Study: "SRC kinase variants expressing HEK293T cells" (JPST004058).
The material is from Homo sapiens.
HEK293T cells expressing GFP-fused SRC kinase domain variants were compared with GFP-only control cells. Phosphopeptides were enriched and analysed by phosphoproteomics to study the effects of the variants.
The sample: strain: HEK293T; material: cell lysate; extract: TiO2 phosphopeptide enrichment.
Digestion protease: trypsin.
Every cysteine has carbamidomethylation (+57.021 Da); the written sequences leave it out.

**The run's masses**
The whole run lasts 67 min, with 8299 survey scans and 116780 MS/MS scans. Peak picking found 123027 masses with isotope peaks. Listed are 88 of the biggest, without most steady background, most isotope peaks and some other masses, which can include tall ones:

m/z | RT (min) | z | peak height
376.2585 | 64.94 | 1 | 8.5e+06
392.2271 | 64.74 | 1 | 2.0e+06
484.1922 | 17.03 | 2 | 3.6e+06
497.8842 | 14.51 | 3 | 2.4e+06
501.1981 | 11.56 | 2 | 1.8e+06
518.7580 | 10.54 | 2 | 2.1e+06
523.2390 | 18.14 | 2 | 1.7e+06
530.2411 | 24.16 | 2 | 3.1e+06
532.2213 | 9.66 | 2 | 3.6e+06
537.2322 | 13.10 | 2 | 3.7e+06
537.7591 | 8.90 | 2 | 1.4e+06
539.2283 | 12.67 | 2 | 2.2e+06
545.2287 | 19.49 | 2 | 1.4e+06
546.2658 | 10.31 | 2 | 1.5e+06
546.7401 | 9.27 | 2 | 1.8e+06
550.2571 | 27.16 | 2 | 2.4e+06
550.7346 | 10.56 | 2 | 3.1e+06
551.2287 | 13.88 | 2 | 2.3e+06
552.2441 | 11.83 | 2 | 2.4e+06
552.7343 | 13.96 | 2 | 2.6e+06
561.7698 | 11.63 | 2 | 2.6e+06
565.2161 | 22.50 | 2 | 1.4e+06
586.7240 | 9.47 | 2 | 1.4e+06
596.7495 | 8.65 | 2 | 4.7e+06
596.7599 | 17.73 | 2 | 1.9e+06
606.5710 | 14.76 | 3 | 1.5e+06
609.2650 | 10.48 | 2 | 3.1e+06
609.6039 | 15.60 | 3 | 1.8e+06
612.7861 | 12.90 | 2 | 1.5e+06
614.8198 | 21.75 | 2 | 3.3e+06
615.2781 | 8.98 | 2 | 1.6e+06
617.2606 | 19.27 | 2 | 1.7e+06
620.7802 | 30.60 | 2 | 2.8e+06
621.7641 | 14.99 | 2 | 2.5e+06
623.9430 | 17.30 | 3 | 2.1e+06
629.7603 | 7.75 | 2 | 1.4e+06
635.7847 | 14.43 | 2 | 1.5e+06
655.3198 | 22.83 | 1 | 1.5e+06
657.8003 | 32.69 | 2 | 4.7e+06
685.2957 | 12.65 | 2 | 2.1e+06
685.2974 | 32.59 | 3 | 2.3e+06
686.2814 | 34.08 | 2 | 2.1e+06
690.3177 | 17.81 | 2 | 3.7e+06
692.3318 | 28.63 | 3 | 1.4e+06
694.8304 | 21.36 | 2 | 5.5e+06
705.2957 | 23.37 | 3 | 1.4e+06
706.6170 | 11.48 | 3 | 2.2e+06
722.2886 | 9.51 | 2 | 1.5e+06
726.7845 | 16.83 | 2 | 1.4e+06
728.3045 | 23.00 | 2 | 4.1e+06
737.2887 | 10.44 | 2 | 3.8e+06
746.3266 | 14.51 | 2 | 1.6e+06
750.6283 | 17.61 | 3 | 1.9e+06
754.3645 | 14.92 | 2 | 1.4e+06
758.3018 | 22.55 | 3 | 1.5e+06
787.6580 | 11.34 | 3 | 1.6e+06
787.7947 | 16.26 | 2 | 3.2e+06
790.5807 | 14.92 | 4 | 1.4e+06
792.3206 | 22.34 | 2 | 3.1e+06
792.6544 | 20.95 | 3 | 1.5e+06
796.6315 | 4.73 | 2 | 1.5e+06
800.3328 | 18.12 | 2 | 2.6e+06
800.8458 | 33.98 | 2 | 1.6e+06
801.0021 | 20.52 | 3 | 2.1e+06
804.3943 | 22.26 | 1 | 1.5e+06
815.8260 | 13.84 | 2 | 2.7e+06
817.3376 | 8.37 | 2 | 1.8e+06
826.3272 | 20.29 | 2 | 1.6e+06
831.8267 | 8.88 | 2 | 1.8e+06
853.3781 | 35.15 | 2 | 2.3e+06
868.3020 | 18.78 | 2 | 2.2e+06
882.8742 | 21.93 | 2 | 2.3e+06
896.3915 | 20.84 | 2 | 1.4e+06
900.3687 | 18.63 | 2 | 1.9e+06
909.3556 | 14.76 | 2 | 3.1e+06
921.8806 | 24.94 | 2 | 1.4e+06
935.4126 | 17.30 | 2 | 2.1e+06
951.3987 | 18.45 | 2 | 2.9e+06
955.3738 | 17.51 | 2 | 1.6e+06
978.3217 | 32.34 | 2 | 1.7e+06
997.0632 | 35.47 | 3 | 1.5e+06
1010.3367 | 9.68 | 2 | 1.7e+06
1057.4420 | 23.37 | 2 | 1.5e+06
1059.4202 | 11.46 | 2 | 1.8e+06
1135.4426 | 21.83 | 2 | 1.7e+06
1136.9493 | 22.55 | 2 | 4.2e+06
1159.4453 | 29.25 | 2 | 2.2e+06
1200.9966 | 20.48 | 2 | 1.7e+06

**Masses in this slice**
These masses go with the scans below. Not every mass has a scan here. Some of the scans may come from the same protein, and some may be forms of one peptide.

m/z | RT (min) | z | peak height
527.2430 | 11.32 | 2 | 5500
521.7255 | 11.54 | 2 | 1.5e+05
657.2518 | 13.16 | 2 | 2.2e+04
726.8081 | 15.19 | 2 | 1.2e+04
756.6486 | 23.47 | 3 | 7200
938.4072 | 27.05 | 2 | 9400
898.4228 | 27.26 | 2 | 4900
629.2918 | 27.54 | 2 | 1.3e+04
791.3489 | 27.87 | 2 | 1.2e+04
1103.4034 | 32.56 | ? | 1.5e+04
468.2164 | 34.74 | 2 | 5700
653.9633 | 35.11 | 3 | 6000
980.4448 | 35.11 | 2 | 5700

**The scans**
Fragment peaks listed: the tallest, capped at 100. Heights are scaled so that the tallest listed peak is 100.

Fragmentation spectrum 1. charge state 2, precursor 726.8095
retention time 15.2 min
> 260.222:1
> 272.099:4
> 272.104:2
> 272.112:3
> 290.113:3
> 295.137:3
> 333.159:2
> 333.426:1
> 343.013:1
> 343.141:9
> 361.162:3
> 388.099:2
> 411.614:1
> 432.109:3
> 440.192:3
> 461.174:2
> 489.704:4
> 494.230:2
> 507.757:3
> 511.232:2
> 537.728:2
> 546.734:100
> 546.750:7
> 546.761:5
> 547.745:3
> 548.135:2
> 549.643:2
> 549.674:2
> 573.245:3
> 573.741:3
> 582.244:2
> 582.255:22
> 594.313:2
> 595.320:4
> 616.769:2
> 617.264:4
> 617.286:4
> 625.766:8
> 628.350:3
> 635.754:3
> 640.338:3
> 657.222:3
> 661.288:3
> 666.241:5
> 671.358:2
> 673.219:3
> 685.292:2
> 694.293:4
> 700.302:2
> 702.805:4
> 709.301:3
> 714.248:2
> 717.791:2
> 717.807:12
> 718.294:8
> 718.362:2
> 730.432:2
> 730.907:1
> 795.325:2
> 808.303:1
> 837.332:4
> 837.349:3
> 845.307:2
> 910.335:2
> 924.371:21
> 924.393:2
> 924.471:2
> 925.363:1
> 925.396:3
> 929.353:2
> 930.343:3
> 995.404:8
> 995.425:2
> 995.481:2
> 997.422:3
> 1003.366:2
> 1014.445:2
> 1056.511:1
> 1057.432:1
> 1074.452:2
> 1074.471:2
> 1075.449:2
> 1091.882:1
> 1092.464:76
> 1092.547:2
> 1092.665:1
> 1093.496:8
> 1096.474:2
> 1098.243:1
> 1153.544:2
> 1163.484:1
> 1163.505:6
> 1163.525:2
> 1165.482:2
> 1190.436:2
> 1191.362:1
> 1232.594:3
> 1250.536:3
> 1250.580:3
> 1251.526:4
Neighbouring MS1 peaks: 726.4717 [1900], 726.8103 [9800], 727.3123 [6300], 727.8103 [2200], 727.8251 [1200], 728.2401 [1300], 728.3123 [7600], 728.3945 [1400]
ID: MASAPASY[+79.9663]GSTTTK (99%)
Fragment ions: 594.31 -> y6 | 837.33 -> y7 | 924.37 -> y8 | 995.40 -> y9 | 1092.46 -> y10 | 546.73 -> y10 2+ | 1163.51 -> y11 | 582.26 -> y11 2+ | 1250.54 -> y12 | 625.77 -> y12 2+ | 661.29 -> y13 2+ | 290.11 -> b3 | 1003.37 -> b10 | 489.70 -> y9-NH3 2+ | 1074.45 -> y10-H2O | 1075.45 -> y10-NH3 | 537.73 -> y10-H2O 2+ | 573.25 -> y11-H2O 2+ | 573.74 -> y11-NH3 2+ | 616.77 -> y12-H2O 2+ | 617.26 -> y12-NH3 2+ | 272.10 -> b3-H2O | 343.14 -> b4-H2O | 440.19 -> b5-H2O | 511.23 -> b6-H2O | 717.81 -> parent-H2O 2+ | 718.29 -> parent-NH3 2+

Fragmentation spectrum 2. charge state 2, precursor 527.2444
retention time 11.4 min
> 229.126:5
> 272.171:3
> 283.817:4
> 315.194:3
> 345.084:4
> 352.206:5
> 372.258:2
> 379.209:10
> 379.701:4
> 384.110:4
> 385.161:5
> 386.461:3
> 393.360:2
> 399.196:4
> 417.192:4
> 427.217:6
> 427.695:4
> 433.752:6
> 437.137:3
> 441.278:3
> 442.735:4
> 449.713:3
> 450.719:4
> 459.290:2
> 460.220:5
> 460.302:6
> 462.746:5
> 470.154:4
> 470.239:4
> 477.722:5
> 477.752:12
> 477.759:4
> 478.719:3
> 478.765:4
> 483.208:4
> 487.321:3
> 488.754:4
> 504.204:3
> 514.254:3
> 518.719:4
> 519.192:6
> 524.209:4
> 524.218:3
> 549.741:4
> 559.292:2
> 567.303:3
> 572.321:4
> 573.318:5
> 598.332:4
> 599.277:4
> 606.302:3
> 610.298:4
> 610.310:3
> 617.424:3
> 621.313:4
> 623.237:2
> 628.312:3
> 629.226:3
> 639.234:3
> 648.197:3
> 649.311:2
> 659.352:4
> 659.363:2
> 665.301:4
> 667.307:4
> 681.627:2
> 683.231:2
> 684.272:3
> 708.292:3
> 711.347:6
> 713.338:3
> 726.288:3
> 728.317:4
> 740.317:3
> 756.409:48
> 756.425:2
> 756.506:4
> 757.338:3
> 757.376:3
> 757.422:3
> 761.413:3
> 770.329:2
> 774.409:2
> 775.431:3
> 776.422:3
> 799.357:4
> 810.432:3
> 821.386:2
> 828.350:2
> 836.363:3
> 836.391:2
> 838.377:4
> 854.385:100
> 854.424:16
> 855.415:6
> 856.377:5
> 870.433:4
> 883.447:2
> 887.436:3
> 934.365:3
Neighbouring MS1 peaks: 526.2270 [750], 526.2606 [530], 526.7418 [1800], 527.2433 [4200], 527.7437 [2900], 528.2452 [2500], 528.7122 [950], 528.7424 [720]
ID: AQPS[+79.9663]MSPKK (50%) / AQPSMS[+79.9663]PKK (50%)
Positional isomers that this scan does not fully resolve.
Fragment ions, assuming the first: 372.26 -> y3 | 459.29 -> y4 | 757.34 -> y6 | 854.39 -> y7 | 427.70 -> y7 2+ | 441.28 -> y4-H2O | 572.32 -> y5-H2O | 659.35 -> y6-H3PO4 | 740.32 -> y6-NH3 | 756.41 -> y7-H3PO4 | 836.36 -> y7-H2O | 442.74 -> y8-H3PO4 2+ | 483.21 -> y8-NH3 2+

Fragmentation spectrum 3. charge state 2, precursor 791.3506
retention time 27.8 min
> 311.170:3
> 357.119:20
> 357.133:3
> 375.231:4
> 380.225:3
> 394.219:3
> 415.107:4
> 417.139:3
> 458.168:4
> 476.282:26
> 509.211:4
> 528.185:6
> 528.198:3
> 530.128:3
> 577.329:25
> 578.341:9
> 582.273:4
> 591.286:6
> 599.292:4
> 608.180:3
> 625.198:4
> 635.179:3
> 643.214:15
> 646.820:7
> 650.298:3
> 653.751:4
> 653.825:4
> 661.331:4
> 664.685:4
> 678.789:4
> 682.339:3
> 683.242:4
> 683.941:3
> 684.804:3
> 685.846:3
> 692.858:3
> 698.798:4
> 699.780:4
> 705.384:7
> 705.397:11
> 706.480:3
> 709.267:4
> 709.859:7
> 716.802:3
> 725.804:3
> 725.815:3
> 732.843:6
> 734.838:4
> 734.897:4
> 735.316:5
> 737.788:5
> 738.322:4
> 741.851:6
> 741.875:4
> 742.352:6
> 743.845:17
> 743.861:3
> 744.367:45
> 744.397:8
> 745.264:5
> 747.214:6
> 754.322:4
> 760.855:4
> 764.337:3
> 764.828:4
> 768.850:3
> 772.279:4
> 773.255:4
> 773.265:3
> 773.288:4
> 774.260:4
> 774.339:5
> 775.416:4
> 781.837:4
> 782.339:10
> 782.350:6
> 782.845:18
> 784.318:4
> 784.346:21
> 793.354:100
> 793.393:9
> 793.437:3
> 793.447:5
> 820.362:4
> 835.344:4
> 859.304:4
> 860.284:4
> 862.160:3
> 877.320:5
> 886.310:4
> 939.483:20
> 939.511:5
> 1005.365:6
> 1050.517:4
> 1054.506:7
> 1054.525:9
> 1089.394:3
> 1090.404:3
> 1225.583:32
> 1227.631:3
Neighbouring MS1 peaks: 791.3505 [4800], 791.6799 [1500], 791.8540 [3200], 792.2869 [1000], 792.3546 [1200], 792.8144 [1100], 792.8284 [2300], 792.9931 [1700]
ID: LY[+79.9663]GNDFSQTTISR (99%)
Fragment ions: 375.23 -> y3 | 476.28 -> y4 | 577.33 -> y5 | 705.38 -> y6 | 939.48 -> y8 | 1054.53 -> y9 | 1225.58 -> y11 | 357.12 -> b2 | 528.19 -> b4 | 643.21 -> b5 | 877.32 -> b7 | 1005.37 -> b8 | 725.80 -> y12-H2O 2+ | 625.20 -> b5-H2O | 772.28 -> b6-H2O | 773.26 -> b6-NH3 | 859.30 -> b7-H2O | 860.28 -> b7-NH3 | 1089.39 -> b9-NH3 | 742.35 -> parent-H3PO4 2+ | 782.35 -> parent-H2O 2+ | 782.85 -> parent-NH3 2+ | 530.13 -> int(Y[+79.9663]GND) | 1090.40 -> b9-NH3 M+1

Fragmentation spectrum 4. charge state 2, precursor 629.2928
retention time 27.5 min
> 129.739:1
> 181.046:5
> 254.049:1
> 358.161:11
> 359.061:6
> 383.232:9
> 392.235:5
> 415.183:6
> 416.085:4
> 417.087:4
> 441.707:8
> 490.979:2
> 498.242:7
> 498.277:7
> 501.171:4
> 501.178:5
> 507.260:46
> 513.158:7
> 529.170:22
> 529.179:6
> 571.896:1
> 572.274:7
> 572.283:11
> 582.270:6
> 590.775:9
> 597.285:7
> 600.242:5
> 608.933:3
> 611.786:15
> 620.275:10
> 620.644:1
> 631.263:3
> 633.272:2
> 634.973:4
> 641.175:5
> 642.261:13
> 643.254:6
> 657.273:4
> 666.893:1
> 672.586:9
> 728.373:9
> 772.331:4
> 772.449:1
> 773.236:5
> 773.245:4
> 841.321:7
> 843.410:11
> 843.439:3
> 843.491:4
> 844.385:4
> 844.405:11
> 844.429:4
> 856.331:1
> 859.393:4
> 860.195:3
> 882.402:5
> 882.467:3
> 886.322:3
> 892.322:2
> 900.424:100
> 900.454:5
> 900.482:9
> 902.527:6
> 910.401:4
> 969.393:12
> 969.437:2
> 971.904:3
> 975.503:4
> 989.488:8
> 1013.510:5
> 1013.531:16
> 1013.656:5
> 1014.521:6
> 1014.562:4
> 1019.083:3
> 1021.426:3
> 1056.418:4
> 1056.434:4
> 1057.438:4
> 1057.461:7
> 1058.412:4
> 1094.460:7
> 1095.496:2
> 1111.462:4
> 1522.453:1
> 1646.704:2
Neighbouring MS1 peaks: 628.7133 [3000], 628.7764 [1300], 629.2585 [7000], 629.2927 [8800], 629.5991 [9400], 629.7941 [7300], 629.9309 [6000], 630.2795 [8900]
ID: DELGDY[+79.9663]LKPK (99%)
Fragment ions: 728.37 -> y5 | 843.41 -> y6 | 900.42 -> y7 | 1013.51 -> y8 | 507.26 -> y8 2+ | 358.16 -> b3 | 415.18 -> b4 | 773.24 -> b6 | 886.32 -> b7 | 1111.46 -> b9 | 882.40 -> y7-H2O | 441.71 -> y7-H2O 2+ | 1094.46 -> b9-NH3 | 620.28 -> parent-H2O 2+ | 416.09 -> int(GDY[+79.9663]) | 529.17 -> int(LGDY[+79.9663]) | 582.27 -> int(Y[+79.9663]LKP) | 600.24 -> int(DY[+79.9663]LK) | 1014.52 -> y8 M+1

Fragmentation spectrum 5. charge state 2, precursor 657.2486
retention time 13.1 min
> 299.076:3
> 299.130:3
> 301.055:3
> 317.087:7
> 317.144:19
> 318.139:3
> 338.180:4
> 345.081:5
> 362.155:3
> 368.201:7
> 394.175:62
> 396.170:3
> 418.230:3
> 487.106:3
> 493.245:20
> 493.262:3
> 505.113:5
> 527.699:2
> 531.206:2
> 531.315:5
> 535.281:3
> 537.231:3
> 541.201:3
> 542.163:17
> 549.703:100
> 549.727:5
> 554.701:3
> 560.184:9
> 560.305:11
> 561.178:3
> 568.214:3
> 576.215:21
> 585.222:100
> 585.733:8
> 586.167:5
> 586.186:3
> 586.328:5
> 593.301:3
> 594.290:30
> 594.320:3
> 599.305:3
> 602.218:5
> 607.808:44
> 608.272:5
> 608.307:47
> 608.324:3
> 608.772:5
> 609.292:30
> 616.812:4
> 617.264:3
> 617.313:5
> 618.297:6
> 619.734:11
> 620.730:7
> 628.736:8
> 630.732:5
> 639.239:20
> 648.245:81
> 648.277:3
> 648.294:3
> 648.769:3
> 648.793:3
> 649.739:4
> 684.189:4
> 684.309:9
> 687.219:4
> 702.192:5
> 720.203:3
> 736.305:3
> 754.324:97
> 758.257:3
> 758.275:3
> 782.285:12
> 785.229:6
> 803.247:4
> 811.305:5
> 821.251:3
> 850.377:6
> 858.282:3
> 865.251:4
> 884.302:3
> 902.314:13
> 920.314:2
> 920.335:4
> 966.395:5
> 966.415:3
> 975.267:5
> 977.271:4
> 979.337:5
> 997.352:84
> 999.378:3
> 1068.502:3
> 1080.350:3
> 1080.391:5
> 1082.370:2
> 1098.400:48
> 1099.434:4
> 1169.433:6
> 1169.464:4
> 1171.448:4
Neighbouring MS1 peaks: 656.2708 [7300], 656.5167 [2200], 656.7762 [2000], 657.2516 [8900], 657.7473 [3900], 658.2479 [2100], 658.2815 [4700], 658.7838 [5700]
ID: GSATY[+79.9663]CTVCSK (99%)
Fragment ions: 394.18 -> y3 | 493.25 -> y4 | 594.29 -> y5 | 754.32 -> y6 | 997.35 -> y7 | 1098.40 -> y8 | 549.70 -> y8 2+ | 1169.43 -> y9 | 585.22 -> y9 2+ | 628.74 -> y10 2+ | 317.14 -> b4 | 720.20 -> b6 | 821.25 -> b7 | 920.31 -> b8 | 1080.35 -> b9 | 736.31 -> y6-H2O | 979.34 -> y7-H2O | 1080.39 -> y8-H2O | 576.22 -> y9-H2O 2+ | 619.73 -> y10-H2O 2+ | 299.13 -> b4-H2O | 542.16 -> b5-H2O | 702.19 -> b6-H2O | 803.25 -> b7-H2O | 902.31 -> b8-H2O | 648.25 -> parent-H2O 2+ | 317.09 -> int(TY[+79.9663]-CO) | 345.08 -> int(TY[+79.9663]) | 487.11 -> int(TY[+79.9663]C-H2O) | 505.11 -> int(TY[+79.9663]C)

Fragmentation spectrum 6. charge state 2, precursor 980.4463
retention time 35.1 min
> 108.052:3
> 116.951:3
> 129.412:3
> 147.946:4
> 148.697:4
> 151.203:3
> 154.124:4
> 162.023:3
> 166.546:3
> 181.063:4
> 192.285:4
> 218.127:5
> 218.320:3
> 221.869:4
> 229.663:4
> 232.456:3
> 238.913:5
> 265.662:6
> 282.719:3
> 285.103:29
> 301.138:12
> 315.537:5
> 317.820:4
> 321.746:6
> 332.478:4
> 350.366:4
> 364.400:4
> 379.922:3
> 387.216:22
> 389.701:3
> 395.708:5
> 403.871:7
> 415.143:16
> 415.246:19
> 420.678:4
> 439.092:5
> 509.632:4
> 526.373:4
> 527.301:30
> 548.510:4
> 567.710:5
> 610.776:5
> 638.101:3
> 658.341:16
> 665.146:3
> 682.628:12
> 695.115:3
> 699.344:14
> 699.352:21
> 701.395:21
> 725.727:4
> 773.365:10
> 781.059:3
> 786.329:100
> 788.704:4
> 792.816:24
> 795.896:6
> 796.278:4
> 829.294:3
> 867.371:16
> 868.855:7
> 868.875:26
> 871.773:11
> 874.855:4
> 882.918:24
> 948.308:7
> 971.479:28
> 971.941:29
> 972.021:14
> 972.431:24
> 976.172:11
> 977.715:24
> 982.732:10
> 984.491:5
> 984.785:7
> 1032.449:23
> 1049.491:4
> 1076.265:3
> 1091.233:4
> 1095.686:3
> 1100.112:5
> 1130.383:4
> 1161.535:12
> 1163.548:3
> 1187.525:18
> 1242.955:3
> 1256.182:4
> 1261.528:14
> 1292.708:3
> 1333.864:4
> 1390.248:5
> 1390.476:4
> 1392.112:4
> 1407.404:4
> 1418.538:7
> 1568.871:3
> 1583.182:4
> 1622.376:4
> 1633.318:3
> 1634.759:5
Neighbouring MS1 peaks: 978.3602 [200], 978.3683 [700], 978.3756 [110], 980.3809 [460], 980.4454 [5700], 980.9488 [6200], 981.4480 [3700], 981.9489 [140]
ID: IIYHMDEEETPY[+79.9663]LVK (90%)
Fragment ions: 699.34 -> y5 | 1187.53 -> y9 | 867.37 -> y13 2+ | 527.30 -> b4 | 658.34 -> b5 | 773.37 -> b6 | 1261.53 -> b10 | 971.94 -> parent-NH3 2+

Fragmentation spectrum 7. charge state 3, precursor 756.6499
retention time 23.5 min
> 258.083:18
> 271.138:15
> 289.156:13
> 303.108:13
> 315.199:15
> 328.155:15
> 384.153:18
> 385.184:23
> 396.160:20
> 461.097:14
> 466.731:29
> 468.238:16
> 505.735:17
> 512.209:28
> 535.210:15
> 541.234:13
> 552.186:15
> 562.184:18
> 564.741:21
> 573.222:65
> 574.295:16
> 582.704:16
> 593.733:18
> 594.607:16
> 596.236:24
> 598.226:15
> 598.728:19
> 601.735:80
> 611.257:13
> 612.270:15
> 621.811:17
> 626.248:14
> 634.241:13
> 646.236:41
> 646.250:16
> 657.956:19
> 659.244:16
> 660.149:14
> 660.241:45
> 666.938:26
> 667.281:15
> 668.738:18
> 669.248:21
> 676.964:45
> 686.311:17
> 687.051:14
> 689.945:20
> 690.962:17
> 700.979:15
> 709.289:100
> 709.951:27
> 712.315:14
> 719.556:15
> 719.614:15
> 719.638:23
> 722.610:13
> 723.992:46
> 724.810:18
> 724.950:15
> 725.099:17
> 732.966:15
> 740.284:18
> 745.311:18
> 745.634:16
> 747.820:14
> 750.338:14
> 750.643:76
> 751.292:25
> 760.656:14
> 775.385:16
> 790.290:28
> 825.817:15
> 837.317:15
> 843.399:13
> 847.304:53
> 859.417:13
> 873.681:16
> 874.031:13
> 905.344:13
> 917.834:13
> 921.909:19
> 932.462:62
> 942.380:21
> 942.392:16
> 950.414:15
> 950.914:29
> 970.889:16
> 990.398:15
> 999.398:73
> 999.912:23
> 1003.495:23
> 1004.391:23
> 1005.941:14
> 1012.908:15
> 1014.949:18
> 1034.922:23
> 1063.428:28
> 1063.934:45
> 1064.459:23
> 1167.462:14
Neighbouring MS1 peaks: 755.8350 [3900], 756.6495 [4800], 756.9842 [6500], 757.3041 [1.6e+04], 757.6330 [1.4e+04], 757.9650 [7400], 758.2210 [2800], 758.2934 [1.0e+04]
ID: AAGAGGSGSES[+79.9663]DHTAPSGVGSSWR (45%) / AAGAGGSGSESDHT[+79.9663]APSGVGSSWR (20%) / AAGAGGSGS[+79.9663]ESDHTAPSGVGSSWR (20%)
Positional isomers that this scan does not fully resolve.
Fragment ions, assuming the first: 932.46 -> y9 | 466.73 -> y9 2+ | 1003.50 -> y10 | 942.38 -> y18 2+ | 970.89 -> y19 2+ | 999.40 -> y20 2+ | 1034.92 -> y21 2+ | 1063.43 -> y22 2+ | 709.29 -> y22 3+ | 732.97 -> y23 3+ | 271.14 -> b4 | 328.16 -> b5 | 385.18 -> b6 | 745.31 -> b10 | 582.70 -> b13 2+ | 668.74 -> b15 2+ | 921.91 -> y19-H3PO4 2+ | 950.41 -> y20-H3PO4 2+ | 990.40 -> y20-H2O 2+ | 1167.46 -> b14-H3PO4 | 723.99 -> parent-H3PO4 3+ | 750.64 -> parent-H2O 3+ | 950.91 -> y20-H3PO4 2+ M+1 | 1063.93 -> y22 2+ M+1

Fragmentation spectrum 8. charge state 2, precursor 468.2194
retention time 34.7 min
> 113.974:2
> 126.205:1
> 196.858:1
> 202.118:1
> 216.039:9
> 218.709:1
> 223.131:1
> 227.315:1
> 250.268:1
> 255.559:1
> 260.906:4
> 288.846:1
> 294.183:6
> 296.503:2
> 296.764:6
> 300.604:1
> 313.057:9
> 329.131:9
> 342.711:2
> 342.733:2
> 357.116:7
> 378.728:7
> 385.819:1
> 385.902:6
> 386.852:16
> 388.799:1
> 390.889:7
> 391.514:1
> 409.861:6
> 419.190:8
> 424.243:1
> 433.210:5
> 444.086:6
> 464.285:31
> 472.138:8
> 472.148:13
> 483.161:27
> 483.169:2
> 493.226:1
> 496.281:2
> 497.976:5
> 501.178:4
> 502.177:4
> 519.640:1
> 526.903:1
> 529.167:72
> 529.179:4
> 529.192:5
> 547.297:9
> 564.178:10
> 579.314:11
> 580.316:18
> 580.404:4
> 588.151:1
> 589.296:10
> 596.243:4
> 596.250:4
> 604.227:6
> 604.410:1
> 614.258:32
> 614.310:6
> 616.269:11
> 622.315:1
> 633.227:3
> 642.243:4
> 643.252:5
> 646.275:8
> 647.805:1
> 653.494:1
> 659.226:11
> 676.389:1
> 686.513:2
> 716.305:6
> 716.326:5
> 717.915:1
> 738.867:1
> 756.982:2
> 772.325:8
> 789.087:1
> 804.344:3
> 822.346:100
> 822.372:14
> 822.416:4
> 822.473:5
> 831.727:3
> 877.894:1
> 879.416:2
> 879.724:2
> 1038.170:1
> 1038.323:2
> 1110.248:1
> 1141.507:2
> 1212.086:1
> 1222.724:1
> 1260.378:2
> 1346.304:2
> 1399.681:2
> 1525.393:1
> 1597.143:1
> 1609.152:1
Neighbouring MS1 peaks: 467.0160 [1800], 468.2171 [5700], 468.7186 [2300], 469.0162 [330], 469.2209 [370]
ID: LY[+79.9663]DGLFK (95%)
Fragment ions: 294.18 -> y2 | 464.29 -> y4 | 579.31 -> y5 | 822.35 -> y6 | 357.12 -> b2 | 472.15 -> b3 | 529.17 -> b4 | 642.24 -> b5 | 804.34 -> y6-H2O | 329.13 -> a2 | 614.26 -> a5 | 433.21 -> int(DGLF) | 216.04 -> Y(ph) immonium

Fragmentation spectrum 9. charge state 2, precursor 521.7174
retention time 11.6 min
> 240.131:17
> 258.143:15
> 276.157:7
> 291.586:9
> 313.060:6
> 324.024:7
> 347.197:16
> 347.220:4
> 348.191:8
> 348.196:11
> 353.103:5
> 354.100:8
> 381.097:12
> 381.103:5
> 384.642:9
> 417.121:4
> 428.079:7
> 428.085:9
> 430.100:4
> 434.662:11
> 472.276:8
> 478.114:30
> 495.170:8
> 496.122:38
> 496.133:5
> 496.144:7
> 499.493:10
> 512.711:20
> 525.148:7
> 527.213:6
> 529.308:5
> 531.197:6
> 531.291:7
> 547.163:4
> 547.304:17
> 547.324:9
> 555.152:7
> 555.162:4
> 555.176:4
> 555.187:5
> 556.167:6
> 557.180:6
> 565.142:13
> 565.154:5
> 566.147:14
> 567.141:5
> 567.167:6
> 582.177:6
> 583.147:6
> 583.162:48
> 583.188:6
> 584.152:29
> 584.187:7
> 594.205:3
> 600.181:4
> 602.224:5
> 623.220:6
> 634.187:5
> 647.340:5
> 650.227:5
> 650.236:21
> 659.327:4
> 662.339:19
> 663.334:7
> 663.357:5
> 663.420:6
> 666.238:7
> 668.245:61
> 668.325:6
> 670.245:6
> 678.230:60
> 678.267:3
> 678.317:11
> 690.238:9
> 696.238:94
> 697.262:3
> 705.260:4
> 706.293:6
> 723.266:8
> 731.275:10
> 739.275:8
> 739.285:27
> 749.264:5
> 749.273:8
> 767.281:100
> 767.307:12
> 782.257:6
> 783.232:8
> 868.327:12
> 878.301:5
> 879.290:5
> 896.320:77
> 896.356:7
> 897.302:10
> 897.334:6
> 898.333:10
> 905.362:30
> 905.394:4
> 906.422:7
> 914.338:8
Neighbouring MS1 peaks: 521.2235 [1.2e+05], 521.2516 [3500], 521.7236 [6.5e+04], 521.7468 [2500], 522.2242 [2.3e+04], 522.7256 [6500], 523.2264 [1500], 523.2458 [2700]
ID: HY[+79.9663]DSIAEK (99%)
Fragment ions: 276.16 -> y2 | 347.20 -> y3 | 547.30 -> y5 | 662.34 -> y6 | 905.36 -> y7 | 381.10 -> b2 | 496.12 -> b3 | 583.16 -> b4 | 696.24 -> b5 | 767.28 -> b6 | 896.32 -> b7 | 258.14 -> y2-H2O | 529.31 -> y5-H2O | 478.11 -> b3-H2O | 565.14 -> b4-H2O | 678.23 -> b5-H2O | 749.26 -> b6-H2O | 878.30 -> b7-H2O | 353.10 -> a2 | 555.16 -> a4 | 668.25 -> a5 | 739.29 -> a6 | 868.33 -> a7 | 512.71 -> parent-H2O 2+

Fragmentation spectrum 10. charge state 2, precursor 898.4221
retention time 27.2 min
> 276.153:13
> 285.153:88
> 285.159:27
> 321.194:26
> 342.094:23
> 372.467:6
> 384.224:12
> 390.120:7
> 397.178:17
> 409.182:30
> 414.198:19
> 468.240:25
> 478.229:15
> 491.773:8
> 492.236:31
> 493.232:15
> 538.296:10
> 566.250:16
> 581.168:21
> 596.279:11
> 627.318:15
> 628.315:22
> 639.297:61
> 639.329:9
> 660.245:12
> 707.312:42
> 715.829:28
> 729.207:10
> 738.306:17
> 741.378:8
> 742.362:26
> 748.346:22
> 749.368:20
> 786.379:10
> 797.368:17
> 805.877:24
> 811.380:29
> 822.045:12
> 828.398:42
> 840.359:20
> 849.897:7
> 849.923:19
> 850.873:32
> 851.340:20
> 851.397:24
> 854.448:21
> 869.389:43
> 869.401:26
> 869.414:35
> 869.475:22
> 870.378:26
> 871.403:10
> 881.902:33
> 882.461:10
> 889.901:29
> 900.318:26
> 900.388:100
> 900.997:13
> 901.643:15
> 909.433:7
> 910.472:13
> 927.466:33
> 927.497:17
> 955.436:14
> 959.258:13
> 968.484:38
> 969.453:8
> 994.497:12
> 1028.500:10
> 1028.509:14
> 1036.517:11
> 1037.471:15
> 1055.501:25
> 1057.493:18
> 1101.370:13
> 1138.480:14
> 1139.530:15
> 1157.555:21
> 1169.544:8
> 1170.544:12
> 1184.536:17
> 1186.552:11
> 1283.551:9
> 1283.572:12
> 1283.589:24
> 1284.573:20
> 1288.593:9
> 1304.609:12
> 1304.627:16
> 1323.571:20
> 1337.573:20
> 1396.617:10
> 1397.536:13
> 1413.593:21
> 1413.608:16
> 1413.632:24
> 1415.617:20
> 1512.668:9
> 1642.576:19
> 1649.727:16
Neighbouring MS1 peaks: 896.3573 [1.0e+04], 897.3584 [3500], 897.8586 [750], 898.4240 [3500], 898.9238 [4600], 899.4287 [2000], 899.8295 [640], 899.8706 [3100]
ID: GQVVENNSVTEFSEEK (99%)
Fragment ions: 276.15 -> y2 | 492.24 -> y4 | 639.30 -> y5 | 869.39 -> y7 | 1055.50 -> y9 | 1169.54 -> y10 | 1283.57 -> y11 | 805.88 -> y14 2+ | 285.15 -> b3 | 384.22 -> b4 | 627.32 -> b6 | 828.40 -> b8 | 927.47 -> b9 | 1028.50 -> b10 | 1157.56 -> b11 | 1304.61 -> b12 | 1649.73 -> b15 | 1037.47 -> y9-H2O | 797.37 -> y14-NH3 2+ | 909.43 -> b9-H2O | 1139.53 -> b11-H2O | 889.90 -> parent-NH3 2+

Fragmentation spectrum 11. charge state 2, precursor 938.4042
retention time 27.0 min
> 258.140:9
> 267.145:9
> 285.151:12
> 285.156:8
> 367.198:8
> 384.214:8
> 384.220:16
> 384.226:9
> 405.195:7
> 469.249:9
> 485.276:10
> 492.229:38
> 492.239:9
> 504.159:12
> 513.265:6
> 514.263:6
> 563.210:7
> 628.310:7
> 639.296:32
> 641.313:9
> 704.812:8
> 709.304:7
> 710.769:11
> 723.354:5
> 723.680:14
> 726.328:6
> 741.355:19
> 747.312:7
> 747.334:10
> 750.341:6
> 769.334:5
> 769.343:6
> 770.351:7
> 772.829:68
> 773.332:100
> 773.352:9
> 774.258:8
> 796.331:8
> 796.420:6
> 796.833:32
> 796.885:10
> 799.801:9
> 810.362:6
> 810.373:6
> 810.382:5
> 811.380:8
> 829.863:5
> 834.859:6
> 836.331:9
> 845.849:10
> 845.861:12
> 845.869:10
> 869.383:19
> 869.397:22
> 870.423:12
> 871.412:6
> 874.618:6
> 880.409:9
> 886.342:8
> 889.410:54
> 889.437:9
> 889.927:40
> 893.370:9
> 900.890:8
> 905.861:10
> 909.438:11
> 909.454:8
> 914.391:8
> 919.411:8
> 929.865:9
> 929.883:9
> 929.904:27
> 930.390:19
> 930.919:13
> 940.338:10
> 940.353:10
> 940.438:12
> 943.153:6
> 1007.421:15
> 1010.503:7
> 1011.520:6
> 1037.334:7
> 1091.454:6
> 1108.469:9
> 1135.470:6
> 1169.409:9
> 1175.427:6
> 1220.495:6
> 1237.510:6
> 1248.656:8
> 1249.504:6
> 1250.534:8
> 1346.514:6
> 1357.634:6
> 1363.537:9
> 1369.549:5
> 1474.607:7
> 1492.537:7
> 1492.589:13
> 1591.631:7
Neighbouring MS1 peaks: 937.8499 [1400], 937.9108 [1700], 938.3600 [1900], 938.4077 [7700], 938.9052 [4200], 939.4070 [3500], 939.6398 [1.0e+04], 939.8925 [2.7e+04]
Relative to scan 10, the neutral mass is about 79.96 Da heavier. The peaks in common include scan 10's b3, b4, y4, y5 and y7. Shifted by that mass: that scan's b9 to 1007.42, b10 to 1108.47, b11 to 1237.51, y9 to 1135.47, y10 to 1249.50.
ID: GQVVENNS[+79.9663]VTEFSEEK (99%)
Fragment ions: 405.20 -> y3 | 492.23 -> y4 | 639.30 -> y5 | 869.38 -> y7 | 1135.47 -> y9 | 1249.50 -> y10 | 1363.54 -> y11 | 1492.59 -> y12 | 1591.63 -> y13 | 796.33 -> y13 2+ | 845.86 -> y14 2+ | 285.16 -> b3 | 384.23 -> b4 | 513.27 -> b5 | 741.36 -> b7 | 1007.42 -> b9 | 1108.47 -> b10 | 1237.51 -> b11 | 258.14 -> y2-H2O | 750.34 -> y6-H2O | 1346.51 -> y11-NH3 | 747.33 -> y13-H3PO4 2+ | 796.89 -> y14-H3PO4 2+ | 900.89 -> y15-H2O 2+ | 267.15 -> b3-H2O | 367.20 -> b4-NH3 | 723.35 -> b7-H2O | 810.37 -> b8-H3PO4 | 909.44 -> b9-H3PO4 | 1010.50 -> b10-H3PO4 | 1091.45 -> b10-NH3 | 1220.50 -> b11-NH3 | 889.41 -> parent-H3PO4 2+ | 929.88 -> parent-NH3 2+ | 930.39 -> parent-NH3 2+ M+1

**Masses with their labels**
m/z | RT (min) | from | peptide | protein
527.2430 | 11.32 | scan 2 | AQPS[+79.9663]MSPKK (site uncertain) | ZNF622
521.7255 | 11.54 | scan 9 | HY[+79.9663]DSIAEK | AP1AR
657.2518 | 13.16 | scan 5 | GSATY[+79.9663]CTVCSK | ZNF622
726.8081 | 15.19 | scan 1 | MASAPASY[+79.9663]GSTTTK | SCFD1
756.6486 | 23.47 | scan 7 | AAGAGGSGSES[+79.9663]DHTAPSGVGSSWR (site uncertain) | DVL1
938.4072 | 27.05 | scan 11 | GQVVENNS[+79.9663]VTEFSEEK | RIOK2
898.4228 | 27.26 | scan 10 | GQVVENNSVTEFSEEK | RIOK2
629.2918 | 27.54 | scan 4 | DELGDY[+79.9663]LKPK | MRPL46
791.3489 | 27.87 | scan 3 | LY[+79.9663]GNDFSQTTISR | POU2F1 (or a close relative)
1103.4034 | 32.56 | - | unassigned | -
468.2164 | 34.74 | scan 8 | LY[+79.9663]DGLFK | DDB1
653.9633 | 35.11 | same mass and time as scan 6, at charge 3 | IIYHMDEEETPY[+79.9663]LVK | DVL1 (or a close relative)
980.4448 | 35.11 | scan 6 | IIYHMDEEETPY[+79.9663]LVK | DVL1 (or a close relative)

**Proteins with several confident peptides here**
- Scans 2 and 5: 2 peptides of Cytoplasmic 60S subunit biogenesis factor ZNF622 (ZNF622, Q969S3). These scans cover residues 64-74 and 138-146 of its 477 residues.
- Scans 6 and 7: 2 peptides of Segment polarity protein dishevelled homolog DVL-1 (DVL1, O14640). These scans cover residues 6-20 and 594-617 of its 695 residues. 1 of the peptides could also come from a close relative.